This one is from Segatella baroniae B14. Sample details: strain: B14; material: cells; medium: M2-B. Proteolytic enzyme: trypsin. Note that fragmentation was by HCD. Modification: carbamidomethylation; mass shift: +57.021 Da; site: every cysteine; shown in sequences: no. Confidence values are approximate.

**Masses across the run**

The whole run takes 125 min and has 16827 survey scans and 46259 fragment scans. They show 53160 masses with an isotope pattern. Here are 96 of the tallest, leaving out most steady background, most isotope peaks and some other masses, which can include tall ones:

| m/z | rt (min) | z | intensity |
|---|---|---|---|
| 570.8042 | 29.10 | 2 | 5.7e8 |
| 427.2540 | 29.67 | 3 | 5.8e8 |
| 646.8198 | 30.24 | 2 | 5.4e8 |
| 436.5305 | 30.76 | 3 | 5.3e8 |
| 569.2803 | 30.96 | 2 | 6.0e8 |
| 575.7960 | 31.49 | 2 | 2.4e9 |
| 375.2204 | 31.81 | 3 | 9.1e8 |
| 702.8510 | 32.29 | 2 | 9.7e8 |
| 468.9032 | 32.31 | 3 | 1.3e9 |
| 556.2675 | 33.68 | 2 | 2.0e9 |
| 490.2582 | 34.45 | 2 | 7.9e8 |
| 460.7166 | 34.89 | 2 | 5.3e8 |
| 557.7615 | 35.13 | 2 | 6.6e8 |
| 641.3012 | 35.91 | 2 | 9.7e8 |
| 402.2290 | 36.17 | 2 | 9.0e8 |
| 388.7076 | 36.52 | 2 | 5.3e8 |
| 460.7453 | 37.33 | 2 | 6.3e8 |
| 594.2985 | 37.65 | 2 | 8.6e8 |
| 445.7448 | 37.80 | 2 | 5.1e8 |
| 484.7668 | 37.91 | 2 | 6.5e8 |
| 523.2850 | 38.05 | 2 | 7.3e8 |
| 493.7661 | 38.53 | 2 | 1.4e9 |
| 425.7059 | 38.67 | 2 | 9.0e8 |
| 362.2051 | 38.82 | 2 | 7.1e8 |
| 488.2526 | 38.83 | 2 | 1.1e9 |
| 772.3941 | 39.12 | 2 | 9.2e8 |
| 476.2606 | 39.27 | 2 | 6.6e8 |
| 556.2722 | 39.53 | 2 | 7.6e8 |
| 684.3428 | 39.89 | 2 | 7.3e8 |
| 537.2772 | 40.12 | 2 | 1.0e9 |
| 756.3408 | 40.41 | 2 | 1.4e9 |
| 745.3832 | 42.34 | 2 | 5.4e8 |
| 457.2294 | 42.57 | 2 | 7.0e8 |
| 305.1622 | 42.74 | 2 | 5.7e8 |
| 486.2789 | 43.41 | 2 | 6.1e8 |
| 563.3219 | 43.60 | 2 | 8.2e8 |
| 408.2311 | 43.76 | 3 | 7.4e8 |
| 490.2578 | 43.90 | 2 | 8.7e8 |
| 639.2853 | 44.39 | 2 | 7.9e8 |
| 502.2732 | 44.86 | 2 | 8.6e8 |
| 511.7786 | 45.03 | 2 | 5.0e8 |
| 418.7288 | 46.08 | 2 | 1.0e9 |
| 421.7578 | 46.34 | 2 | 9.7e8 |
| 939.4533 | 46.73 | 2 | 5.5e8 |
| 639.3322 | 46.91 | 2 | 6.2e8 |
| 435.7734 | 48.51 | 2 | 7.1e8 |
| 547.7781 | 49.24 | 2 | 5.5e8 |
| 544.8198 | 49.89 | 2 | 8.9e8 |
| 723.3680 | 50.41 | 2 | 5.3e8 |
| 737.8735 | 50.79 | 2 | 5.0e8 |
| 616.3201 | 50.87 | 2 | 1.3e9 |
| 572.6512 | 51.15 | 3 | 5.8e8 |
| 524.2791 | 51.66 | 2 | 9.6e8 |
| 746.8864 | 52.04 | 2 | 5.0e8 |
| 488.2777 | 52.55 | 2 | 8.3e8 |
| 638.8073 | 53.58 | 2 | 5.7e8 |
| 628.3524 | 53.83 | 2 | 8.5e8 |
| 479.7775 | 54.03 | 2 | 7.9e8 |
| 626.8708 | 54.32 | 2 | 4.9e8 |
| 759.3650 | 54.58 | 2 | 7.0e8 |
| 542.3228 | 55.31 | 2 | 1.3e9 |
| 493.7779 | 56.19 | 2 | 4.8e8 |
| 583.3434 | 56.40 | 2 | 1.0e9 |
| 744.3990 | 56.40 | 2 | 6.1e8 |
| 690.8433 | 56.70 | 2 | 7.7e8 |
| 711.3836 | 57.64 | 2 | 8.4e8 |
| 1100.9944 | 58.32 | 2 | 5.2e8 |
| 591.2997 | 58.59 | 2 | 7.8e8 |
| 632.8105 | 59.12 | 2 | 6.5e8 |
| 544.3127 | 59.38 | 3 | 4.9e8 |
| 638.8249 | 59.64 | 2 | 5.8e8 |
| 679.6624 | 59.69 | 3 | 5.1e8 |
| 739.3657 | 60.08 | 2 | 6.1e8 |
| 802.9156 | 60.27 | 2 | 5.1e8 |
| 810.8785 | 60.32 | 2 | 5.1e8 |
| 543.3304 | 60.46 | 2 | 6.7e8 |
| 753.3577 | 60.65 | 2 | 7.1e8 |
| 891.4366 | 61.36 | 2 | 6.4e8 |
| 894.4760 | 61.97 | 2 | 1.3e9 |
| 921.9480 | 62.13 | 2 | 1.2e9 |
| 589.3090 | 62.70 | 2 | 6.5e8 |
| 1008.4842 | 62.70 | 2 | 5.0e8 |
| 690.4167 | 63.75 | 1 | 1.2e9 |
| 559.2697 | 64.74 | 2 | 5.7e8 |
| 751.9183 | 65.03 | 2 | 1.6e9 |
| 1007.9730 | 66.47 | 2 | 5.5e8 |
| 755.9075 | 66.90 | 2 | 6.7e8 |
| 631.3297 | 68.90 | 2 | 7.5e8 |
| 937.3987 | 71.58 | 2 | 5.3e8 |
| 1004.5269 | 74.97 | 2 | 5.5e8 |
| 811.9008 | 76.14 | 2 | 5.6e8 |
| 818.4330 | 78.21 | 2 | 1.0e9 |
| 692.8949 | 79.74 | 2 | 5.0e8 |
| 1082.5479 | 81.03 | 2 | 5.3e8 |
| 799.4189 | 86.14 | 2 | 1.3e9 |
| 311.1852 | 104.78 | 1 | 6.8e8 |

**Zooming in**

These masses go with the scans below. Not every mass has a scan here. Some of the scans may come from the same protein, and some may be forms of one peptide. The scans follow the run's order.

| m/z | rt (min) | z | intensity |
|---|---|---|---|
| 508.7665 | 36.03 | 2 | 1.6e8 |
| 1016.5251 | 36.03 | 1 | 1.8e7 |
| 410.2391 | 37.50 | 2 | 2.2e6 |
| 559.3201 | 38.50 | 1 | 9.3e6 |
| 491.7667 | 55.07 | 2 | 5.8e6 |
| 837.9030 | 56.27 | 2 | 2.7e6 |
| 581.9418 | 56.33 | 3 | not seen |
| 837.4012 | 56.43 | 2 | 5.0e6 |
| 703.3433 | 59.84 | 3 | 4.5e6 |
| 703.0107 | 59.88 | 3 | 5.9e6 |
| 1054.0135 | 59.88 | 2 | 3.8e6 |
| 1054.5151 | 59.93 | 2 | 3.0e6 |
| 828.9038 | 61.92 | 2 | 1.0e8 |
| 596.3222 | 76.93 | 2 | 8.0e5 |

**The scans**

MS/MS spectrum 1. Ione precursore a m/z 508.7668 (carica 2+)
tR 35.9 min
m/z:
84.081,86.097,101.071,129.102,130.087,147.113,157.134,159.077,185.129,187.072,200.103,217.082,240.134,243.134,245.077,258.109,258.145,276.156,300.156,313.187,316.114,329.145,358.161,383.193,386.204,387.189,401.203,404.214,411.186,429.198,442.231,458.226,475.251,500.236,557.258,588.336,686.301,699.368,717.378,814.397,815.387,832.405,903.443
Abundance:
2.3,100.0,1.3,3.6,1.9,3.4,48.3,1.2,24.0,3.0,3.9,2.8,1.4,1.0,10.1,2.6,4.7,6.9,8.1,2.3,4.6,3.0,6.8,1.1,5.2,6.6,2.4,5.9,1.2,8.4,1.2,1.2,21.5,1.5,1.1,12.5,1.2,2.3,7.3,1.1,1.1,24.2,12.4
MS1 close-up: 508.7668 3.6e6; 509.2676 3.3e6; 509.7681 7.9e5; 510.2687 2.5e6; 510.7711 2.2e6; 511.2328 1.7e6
Top candidate: LADEIAQEK
Conf.: 99%
Annotated peaks:
immonium L/I: 86.097
a2: 157.134
y7: 832.405
b2: 185.129
y4: 475.251
y5: 588.336
y8: 903.443
DE internal: 245.077
b4: 429.198
b3: 300.156
y6: 717.378
y2: 276.156
DEI internal: 358.161
y3-17: 387.189
y3: 404.214
y3-18: 386.204
y2-18: 258.145
ADE internal: 316.114
AQ internal: 200.103
y1-18: 129.102
y1: 147.113
AQE internal: 329.145
AD internal: 187.072
DE-28 internal: 217.082
QE internal: 258.109
a4: 401.203
immonium K-17: 84.081
y6-18: 699.368
IAQ internal: 313.187
y1-17: 130.087
immonium Q: 101.071
y4-17: 458.226
EIAQ internal: 442.231
AD-28 internal: 159.077
b4-18: 411.186
y7-18: 814.397
EI internal: 243.134

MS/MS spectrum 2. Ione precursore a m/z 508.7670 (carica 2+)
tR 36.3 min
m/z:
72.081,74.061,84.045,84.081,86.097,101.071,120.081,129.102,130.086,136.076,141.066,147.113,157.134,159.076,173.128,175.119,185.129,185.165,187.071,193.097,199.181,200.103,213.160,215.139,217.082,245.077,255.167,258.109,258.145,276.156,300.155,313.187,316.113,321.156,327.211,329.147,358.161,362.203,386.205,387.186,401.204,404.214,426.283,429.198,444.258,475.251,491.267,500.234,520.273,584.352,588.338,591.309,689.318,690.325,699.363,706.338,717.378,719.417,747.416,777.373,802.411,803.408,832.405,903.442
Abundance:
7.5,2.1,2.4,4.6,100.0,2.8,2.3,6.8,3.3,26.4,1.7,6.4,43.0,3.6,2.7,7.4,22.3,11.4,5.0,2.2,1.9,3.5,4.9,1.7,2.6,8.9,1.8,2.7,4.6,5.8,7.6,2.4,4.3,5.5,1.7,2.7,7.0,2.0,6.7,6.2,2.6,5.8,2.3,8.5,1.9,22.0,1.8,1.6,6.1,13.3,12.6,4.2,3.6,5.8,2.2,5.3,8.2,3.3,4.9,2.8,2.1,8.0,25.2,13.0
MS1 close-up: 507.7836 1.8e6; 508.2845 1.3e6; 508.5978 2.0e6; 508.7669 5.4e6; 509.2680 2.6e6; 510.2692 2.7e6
Same precursor as scan 1 and at about the same time. The peaks in common include that scan's y1, y2, y3, y4, y5, y6, y7 and y8.
Top candidate: LADEIAQEK
Conf.: 99%
Annotated peaks:
immonium L/I: 86.097
a2: 157.134
y7: 832.405
b2: 185.129
y4: 475.251
y8: 903.442
y5: 588.338
DE internal: 245.077
b4: 429.198
y6: 717.378
b3: 300.155
DEI internal: 358.161
y1-18: 129.102
y3-18: 386.205
y1: 147.113
y3-17: 387.186
y2: 276.156
y3: 404.214
AD internal: 187.071
y2-18: 258.145
immonium K-17: 84.081
ADE internal: 316.113
AD-28 internal: 159.076
AQ internal: 200.103
y1-17: 130.086
immonium Q: 101.071
QE internal: 258.109
AQE internal: 329.147
DE-28 internal: 217.082
a4: 401.204
IAQ internal: 313.187
immonium E-18: 84.045
y6-18: 699.363

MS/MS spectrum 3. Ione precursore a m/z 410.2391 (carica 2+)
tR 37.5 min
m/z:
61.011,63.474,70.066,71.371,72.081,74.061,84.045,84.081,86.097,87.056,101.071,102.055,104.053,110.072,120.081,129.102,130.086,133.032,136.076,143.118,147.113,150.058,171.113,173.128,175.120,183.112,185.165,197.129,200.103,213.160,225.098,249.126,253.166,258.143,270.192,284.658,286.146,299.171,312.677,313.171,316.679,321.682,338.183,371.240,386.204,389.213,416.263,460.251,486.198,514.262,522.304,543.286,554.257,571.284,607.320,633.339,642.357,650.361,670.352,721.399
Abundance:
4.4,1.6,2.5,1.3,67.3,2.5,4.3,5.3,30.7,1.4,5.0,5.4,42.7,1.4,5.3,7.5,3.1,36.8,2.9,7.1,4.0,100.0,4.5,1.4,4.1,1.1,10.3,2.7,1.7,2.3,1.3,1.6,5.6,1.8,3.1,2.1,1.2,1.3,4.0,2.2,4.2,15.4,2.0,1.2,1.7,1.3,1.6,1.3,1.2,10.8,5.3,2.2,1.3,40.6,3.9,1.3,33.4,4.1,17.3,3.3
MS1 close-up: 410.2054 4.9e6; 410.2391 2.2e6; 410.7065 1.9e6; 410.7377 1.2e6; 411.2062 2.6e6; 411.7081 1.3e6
Top candidate: IVFANQK
Conf.: 95%
Annotated peaks:
immonium V: 72.081
immonium L/I: 86.097
a2: 185.165
y1-18: 129.102
immonium K-17: 84.081
immonium F: 120.081
immonium Q: 101.071
immonium Q-17: 84.045
y1: 147.113
y5: 607.320
y1-17: 130.086
b2: 213.160
y2-17: 258.143
immonium N: 87.056
y3: 389.213
y4: 460.251

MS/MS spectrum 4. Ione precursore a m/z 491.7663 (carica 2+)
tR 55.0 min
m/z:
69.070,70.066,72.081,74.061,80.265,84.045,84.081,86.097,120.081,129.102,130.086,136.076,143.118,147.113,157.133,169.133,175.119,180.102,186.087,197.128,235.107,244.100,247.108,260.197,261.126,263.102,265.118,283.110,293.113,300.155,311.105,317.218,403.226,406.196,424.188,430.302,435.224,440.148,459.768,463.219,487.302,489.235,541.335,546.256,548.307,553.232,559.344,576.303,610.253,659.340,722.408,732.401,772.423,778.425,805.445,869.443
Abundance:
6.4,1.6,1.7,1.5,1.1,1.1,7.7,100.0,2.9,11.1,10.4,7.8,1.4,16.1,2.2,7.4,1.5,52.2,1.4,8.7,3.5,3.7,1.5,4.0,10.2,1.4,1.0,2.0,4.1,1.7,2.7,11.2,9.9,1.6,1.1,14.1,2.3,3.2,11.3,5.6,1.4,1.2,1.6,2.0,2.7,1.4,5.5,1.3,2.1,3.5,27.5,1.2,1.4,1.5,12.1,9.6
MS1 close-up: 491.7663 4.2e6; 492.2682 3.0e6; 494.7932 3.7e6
Top candidate: IM(+15.99)YELGIK
Conf.: 99%
Annotated peaks:
immonium L/I: 86.097
y6: 722.408
y1: 147.113
y4: 430.302
y7-64: 805.445
p-64(2+): 459.768
y3: 317.218
y1-18: 129.102
y1-17: 130.086
b2: 261.126
y7-64(2+): 403.226
y7: 869.443
b2-64: 197.128
immonium Y: 136.076
immonium K-17: 84.081
YELG internal: 463.219
y5: 559.344
YE internal: 293.113
y2: 260.197
b6-64: 659.340
M(+15.99)YE internal: 440.148
M(+15.99)Y internal: 311.105
y7(2+): 435.224
M(+15.99)Y-28 internal: 283.110
ELG internal: 300.155
YEL internal: 406.196
y5-18: 541.335
b4: 553.232
b7-64: 772.423
b4-64: 489.235
b3: 424.188
immonium E-18: 84.045
YE-28 internal: 265.118

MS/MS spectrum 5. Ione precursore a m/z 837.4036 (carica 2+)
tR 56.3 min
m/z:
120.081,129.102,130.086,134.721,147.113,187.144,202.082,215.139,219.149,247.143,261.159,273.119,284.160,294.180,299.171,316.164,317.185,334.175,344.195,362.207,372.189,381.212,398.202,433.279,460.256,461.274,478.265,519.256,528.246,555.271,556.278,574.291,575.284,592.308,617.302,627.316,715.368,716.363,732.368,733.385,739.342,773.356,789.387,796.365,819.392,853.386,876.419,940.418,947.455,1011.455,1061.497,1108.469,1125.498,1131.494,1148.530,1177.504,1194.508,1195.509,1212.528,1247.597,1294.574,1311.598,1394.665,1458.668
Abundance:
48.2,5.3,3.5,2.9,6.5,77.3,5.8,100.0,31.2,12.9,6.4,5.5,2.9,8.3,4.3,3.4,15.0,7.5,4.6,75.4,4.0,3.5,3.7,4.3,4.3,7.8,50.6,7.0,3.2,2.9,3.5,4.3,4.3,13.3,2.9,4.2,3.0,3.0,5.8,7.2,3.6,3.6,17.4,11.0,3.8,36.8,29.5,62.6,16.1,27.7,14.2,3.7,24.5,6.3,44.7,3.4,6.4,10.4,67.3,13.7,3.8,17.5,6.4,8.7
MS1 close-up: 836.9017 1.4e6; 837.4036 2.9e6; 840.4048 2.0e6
Top candidate: TLFVSNASGGM(+15.99)NPSFK via the M+1 peak
Conf.: 99%
Annotated peaks:
b2: 215.139
a2: 187.144
b3: 362.207
y12: 1212.528
y9: 940.418
y4: 478.265
immonium F: 120.081
y12-64: 1148.530
y8: 853.386
FV-28 internal: 219.149
y9-64: 876.419
y10: 1011.455
y11: 1125.498
y13: 1311.598
y8-64: 789.387
y10-64: 947.455
y11-64: 1061.497
y13-64: 1247.597
y5: 592.308
FV internal: 247.143
y7: 796.365
y12-17: 1195.509
y14: 1458.668
y2: 294.180
b4: 461.274
FVS internal: 334.175
b7: 733.385
y1: 147.113
y12-18: 1194.508
y14-64: 1394.665
LF internal: 261.159
SN internal: 202.082
y7-64: 732.368
SNA internal: 273.119
y1-18: 129.102
b3-18: 344.195
y4-18: 460.256
y5-17: 575.284
a4: 433.279
VSNA internal: 372.189
y13-17: 1294.574
y11-17: 1108.469
y6: 739.342
y1-17: 130.086
y3: 381.212
FVS-18 internal: 316.164
b7-17: 716.363

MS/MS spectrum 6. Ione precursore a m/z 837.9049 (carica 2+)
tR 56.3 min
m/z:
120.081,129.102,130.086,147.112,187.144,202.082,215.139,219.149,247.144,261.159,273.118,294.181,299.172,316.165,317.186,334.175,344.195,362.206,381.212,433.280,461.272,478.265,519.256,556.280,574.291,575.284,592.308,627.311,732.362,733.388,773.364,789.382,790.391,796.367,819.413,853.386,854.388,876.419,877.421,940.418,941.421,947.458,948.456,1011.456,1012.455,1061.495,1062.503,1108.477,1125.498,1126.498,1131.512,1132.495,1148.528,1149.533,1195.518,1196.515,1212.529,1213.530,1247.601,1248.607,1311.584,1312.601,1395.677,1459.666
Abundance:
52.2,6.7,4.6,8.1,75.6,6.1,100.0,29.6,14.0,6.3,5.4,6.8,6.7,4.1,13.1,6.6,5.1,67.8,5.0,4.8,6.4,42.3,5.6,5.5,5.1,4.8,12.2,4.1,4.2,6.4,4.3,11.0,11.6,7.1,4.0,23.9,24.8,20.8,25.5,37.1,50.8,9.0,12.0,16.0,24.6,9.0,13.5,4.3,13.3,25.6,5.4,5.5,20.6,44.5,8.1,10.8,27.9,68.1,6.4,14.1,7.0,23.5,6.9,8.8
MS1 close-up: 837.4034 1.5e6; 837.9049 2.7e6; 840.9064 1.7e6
Top candidate: TLFVSNASGGM(+15.99)NPSFK via the M+2 peak
Conf.: 99%
Annotated peaks:
b2: 215.139
a2: 187.144
y12 iso1: 1213.530
b3: 362.206
immonium F: 120.081
y9 iso1: 941.421
y12-64 iso1: 1149.533
y4: 478.265
y9: 940.418
FV-28 internal: 219.149
y12: 1212.529
y11 iso1: 1126.498
y9-64 iso1: 877.421
y8 iso1: 854.388
y10 iso1: 1012.455
y8: 853.386
y9-64: 876.419
y12-64: 1148.528
y10: 1011.456
y13-64 iso1: 1248.607
FV internal: 247.144
y11-64 iso1: 1062.503
y11: 1125.498
y5: 592.308
y10-64 iso1: 948.456
y8-64 iso1: 790.391
y8-64: 789.382
y11-64: 1061.495
y10-64: 947.458
y1: 147.112
y7: 796.367
y2: 294.181
y1-18: 129.102
FVS internal: 334.175
y13-64: 1247.601
b7: 733.388
b4: 461.272
LF internal: 261.159
SN internal: 202.082
SNA internal: 273.118
y5-18: 574.291
b3-18: 344.195
y3: 381.212
a4: 433.280
y5-17: 575.284
y1-17: 130.086
y11-17: 1108.477
y7-64: 732.362
FVS-18 internal: 316.165

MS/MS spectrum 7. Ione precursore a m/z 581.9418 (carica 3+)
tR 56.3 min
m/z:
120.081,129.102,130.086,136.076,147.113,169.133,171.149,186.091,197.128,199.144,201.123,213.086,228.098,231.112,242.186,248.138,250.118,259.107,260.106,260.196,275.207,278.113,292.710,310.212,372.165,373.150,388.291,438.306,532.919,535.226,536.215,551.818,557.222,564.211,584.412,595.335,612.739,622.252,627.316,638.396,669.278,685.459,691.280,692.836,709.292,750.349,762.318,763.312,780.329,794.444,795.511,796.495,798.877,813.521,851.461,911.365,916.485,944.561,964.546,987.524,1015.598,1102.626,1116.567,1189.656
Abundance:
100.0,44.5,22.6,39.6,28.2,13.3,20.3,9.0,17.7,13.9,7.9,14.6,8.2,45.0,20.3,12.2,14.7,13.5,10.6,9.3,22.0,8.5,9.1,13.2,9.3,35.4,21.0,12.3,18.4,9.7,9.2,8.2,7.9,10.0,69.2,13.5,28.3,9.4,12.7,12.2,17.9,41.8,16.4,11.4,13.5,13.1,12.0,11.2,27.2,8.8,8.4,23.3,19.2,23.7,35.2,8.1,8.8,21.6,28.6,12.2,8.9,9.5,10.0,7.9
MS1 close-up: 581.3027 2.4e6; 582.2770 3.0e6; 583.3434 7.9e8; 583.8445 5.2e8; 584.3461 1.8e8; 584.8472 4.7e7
Top candidate: FPDMHEAYDHQLIK
Conf.: 99%
Annotated peaks:
immonium F: 120.081
y1-18: 129.102
immonium Y: 136.076
y1: 147.113
y1-17: 130.086
y2-18: 242.186
y13(2+): 798.877
y13(3+): 532.919
y12(2+): 750.349
y10(2+): 627.316
y5: 638.396
y8: 987.524
y11(2+): 692.836
y9: 1116.567
y2: 260.196
y7: 916.485
Probably mixed in: QFNYSSAMQTPVLKK/3 at m/z 581.30, with y2 275.207, y3 388.291, y5 584.412, y6 685.459, y7 813.521, y8 944.561, y9 1015.598, y10 1102.626, y11 1189.656

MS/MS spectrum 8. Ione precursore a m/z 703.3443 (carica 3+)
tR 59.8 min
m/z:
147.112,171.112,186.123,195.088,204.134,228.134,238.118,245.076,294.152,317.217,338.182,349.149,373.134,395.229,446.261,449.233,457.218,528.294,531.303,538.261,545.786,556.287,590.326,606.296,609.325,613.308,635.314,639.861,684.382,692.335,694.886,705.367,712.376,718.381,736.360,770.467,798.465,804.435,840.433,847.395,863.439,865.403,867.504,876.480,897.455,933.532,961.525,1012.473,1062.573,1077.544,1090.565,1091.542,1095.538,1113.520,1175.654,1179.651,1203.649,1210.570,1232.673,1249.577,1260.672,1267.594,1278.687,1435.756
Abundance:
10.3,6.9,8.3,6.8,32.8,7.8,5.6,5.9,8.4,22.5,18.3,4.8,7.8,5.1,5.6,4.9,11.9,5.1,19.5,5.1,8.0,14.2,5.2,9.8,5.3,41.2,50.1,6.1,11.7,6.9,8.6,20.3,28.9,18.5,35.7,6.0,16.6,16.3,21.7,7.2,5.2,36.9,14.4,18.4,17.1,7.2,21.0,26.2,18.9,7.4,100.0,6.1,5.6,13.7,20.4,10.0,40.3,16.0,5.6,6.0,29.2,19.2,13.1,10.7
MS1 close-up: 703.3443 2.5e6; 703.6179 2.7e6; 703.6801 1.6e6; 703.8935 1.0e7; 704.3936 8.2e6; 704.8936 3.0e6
Top candidate: HGVYVGVQGPTFETPAEYR via the M+1 peak
Conf.: 99%
Annotated peaks:
y5: 635.314
b6: 613.308
y7: 865.403
y6: 736.360
b7: 712.376
y8: 1012.473
b8: 840.433
y11: 1267.594
y2: 338.182
b9: 897.455
y10: 1210.570
b5: 556.287
y9: 1113.520
b4: 457.218
a7: 684.382
b3: 294.152
b11-18: 1077.544
y7-18: 847.395
b2: 195.088
y11-18: 1249.577
y4: 538.261
a5: 528.294
b9(2+): 449.233

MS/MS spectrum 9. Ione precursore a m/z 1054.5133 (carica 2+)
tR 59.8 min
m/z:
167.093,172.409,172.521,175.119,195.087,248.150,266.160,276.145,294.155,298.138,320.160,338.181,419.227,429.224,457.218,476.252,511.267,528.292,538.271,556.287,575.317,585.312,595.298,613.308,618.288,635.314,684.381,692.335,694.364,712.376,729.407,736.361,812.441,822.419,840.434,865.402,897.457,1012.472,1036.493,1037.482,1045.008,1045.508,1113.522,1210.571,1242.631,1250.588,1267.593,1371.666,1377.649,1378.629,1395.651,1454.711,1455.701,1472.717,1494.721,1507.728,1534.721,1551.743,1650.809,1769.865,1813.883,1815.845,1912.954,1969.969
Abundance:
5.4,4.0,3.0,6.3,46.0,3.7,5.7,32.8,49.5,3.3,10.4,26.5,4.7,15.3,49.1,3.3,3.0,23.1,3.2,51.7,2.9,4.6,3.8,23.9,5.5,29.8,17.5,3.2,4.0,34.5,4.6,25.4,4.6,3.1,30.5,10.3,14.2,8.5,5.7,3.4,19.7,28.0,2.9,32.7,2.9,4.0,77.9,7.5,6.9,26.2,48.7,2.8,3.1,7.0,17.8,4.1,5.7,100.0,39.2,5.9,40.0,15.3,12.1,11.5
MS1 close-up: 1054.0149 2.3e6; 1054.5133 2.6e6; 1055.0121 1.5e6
Top candidate: HGVYVGVQGPTFETPAEYR via the M+1 peak
Conf.: 99%
Annotated peaks:
y14: 1551.743
y11: 1267.593
b5: 556.287
b3: 294.155
b4: 457.218
y12: 1395.651
b2: 195.087
y16: 1813.883
y15: 1650.809
b7: 712.376
b3-18: 276.145
y10: 1210.571
b8: 840.434
y5: 635.314
p-17(2+): 1045.508
y2: 338.181
y12-17: 1378.629
y6: 736.361
b6: 613.308
a5: 528.292
p-18(2+): 1045.008
y13: 1494.721
a7: 684.381
a4: 429.224
b9: 897.457
y17: 1912.954
y18: 1969.969
GVY internal: 320.160
y7: 865.402
y8: 1012.472
b13: 1371.666
b14: 1472.717
y12-18: 1377.649
y1: 175.119
a3: 266.160
y14-17: 1534.721
y5-17: 618.288
a2: 167.093
GVYV internal: 419.227
a6: 585.312
a8: 812.441
b7-18: 694.364
b6-18: 595.298
PAE internal: 298.138
b8-18: 822.419
b14-17: 1455.701
b12: 1242.631
y9: 1113.522
b14-18: 1454.711

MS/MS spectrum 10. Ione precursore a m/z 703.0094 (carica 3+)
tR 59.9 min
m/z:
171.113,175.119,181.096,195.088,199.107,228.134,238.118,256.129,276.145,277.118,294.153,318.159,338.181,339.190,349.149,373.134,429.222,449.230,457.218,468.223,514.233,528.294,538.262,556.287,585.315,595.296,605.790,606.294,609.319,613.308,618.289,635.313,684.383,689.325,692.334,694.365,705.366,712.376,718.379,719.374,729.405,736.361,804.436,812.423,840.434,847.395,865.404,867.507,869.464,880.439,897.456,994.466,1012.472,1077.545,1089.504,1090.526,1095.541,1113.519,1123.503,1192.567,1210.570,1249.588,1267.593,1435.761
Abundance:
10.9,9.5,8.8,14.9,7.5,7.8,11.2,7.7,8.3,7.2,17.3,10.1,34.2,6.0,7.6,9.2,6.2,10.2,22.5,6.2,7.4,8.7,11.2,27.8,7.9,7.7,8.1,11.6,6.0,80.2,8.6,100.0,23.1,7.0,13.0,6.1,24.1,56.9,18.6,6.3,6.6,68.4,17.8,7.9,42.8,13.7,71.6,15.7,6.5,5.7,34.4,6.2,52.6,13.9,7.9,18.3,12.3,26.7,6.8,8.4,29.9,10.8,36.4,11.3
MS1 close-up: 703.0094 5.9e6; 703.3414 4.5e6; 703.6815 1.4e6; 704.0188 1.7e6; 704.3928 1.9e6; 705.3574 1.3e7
Top candidate: HGVYVGVQGPTFETPAEYR
Conf.: 99%
Annotated peaks:
y5: 635.313
b6: 613.308
y7: 865.404
y6: 736.361
b7: 712.376
y8: 1012.472
b8: 840.434
y11: 1267.593
b9: 897.456
y2: 338.181
y10: 1210.570
b5: 556.287
y9: 1113.519
a7: 684.383
b4: 457.218
b3: 294.153
b2: 195.088
b11-18: 1077.545
y7-18: 847.395
y10(2+) iso1: 606.294
GPT-18 internal: 238.118
y4: 538.262
PT-28 internal: 171.113
y11-18: 1249.588
b9(2+): 449.230
y5(2+): 318.159
y1: 175.119
PT-18 internal: 181.096
a5: 528.294
y5-17: 618.289
y10-18: 1192.567
b3-18: 276.145
y10(2+): 605.790
a6: 585.315
VQ internal: 228.134
b6-18: 595.296
GPT internal: 256.129
PT internal: 199.107
FE internal: 277.118
y12-18(2+): 689.325
a9: 869.464
y8-18: 994.466
a4: 429.222
b7-18: 694.365

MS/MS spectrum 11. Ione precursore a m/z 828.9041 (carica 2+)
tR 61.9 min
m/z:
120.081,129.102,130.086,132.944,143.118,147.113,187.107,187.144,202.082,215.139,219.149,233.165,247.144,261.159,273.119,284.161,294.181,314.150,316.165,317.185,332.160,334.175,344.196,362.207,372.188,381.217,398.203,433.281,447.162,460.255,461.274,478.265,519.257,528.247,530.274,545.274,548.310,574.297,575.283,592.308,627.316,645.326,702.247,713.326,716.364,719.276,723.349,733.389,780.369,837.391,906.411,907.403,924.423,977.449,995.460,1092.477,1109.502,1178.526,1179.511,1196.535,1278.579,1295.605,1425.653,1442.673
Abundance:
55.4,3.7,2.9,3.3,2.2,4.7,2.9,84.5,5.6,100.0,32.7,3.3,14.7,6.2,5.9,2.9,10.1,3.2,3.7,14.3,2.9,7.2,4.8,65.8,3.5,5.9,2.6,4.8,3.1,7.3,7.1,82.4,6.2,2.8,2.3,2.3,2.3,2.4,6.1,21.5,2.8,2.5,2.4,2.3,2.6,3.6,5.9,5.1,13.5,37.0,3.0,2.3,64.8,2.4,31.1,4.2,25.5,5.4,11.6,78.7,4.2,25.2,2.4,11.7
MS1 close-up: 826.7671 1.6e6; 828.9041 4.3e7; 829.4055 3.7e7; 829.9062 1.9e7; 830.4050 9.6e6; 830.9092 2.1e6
Top candidate: TLFVSNASGGMNPSFK
Conf.: 99%
Annotated peaks:
b2: 215.139
a2: 187.144
y4: 478.265
y12: 1196.535
b3: 362.207
y9: 924.423
immonium F: 120.081
y8: 837.391
FV-28 internal: 219.149
y10: 995.460
y11: 1109.502
y13: 1295.605
y5: 592.308
FV internal: 247.144
y7: 780.369
y14: 1442.673
y12-17: 1179.511
y2: 294.181
y4-18: 460.255
FVS internal: 334.175
b4: 461.274
LF internal: 261.159
y5-17: 575.283
y3: 381.217
y6: 723.349
SNA internal: 273.119
SN internal: 202.082
y12-18: 1178.526
b7: 733.389
a4: 433.281
b3-18: 344.196
y1: 147.113
y13-17: 1278.579
y11-17: 1092.477
y1-18: 129.102
FVS-18 internal: 316.165
VSNA internal: 372.188
LF-28 internal: 233.165
PSF-18 internal: 314.150
y9-18: 906.411
VS internal: 187.107
y1-17: 130.086
PSF internal: 332.160
b7-17: 716.364
b6-17: 645.326
y10-18: 977.449
y14-17: 1425.653
y5-18: 574.297
y14-17(2+): 713.326
y9-17: 907.403
b5: 548.310

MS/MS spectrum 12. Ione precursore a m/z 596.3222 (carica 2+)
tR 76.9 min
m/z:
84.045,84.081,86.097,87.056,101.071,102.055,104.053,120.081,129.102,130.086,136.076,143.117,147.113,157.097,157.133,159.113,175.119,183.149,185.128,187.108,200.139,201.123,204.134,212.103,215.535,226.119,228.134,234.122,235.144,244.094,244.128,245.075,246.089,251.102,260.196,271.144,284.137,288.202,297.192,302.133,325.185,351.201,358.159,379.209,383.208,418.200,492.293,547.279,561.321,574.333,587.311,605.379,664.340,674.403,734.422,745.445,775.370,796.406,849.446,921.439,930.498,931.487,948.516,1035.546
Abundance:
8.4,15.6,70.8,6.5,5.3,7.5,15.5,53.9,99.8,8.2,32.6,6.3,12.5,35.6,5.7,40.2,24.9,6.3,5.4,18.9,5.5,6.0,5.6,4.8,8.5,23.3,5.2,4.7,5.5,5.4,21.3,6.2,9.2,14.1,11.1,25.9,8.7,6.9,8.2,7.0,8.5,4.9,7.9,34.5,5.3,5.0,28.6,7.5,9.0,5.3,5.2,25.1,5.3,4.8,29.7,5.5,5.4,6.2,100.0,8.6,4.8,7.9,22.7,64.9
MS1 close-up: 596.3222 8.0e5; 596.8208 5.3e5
Top candidate: GVSVDELLGFR
Conf.: 99%
Annotated peaks:
y7: 849.446
a2: 129.102
immonium L/I: 86.097
y9: 1035.546
immonium F: 120.081
VS-28 internal: 159.113
b2: 157.097
y3: 379.209
y6: 734.422
y4: 492.293
y5: 605.379
y1: 175.119
b3-18: 226.119
y8: 948.516
b3: 244.128
VS internal: 187.108
b4-18: 325.185
immonium E-18: 84.045
y8-17: 931.487
DEL internal: 358.159
immonium E: 102.055
SVD internal: 302.133
DE internal: 245.075
p-18(2+): 587.311
y8-18: 930.498

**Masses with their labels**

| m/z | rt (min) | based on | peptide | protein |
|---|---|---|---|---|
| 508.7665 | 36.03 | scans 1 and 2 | LADEIAQEK | Purine nucleoside phosphorylase (D8E086) |
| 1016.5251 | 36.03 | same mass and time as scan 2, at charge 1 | LADEIAQEK | Purine nucleoside phosphorylase (D8E086) |
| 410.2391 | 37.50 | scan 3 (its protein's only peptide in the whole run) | IVFANQK | Putative conjugative transposon protein TraA (D8DUI3) (rests on one peptide) |
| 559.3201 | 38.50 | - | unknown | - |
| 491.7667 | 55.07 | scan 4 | IM(+15.99)YELGIK | Purine nucleoside phosphorylase (D8E086) |
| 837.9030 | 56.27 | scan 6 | TLFVSNASGGM(+15.99)NPSFK via the M+2 peak | Purine nucleoside phosphorylase (D8E086) |
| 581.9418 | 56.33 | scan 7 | FPDMHEAYDHQLIK | Purine nucleoside phosphorylase (D8E086) |
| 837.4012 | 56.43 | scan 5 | TLFVSNASGGM(+15.99)NPSFK via the M+1 peak | Purine nucleoside phosphorylase (D8E086) |
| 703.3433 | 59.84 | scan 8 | HGVYVGVQGPTFETPAEYR via the M+1 peak | Purine nucleoside phosphorylase (D8E086) |
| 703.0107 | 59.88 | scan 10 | HGVYVGVQGPTFETPAEYR | Purine nucleoside phosphorylase (D8E086) |
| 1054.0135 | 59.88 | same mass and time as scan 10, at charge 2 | HGVYVGVQGPTFETPAEYR | Purine nucleoside phosphorylase (D8E086) |
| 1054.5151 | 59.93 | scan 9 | HGVYVGVQGPTFETPAEYR via the M+1 peak | Purine nucleoside phosphorylase (D8E086) |
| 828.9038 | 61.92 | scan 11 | TLFVSNASGGMNPSFK | Purine nucleoside phosphorylase (D8E086) |
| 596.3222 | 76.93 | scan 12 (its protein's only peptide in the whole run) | GVSVDELLGFR | trpD (rests on one peptide) |

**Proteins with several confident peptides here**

- Scans 1, 2, 4, 5, 6, 7, 8, 9, 10 and 11: 5 peptides of Purine nucleoside phosphorylase (PBR_0312, D8E086, Segatella baroniae). These scans cover residues 97-120, 150-172 and 178-196 of its 270 residues.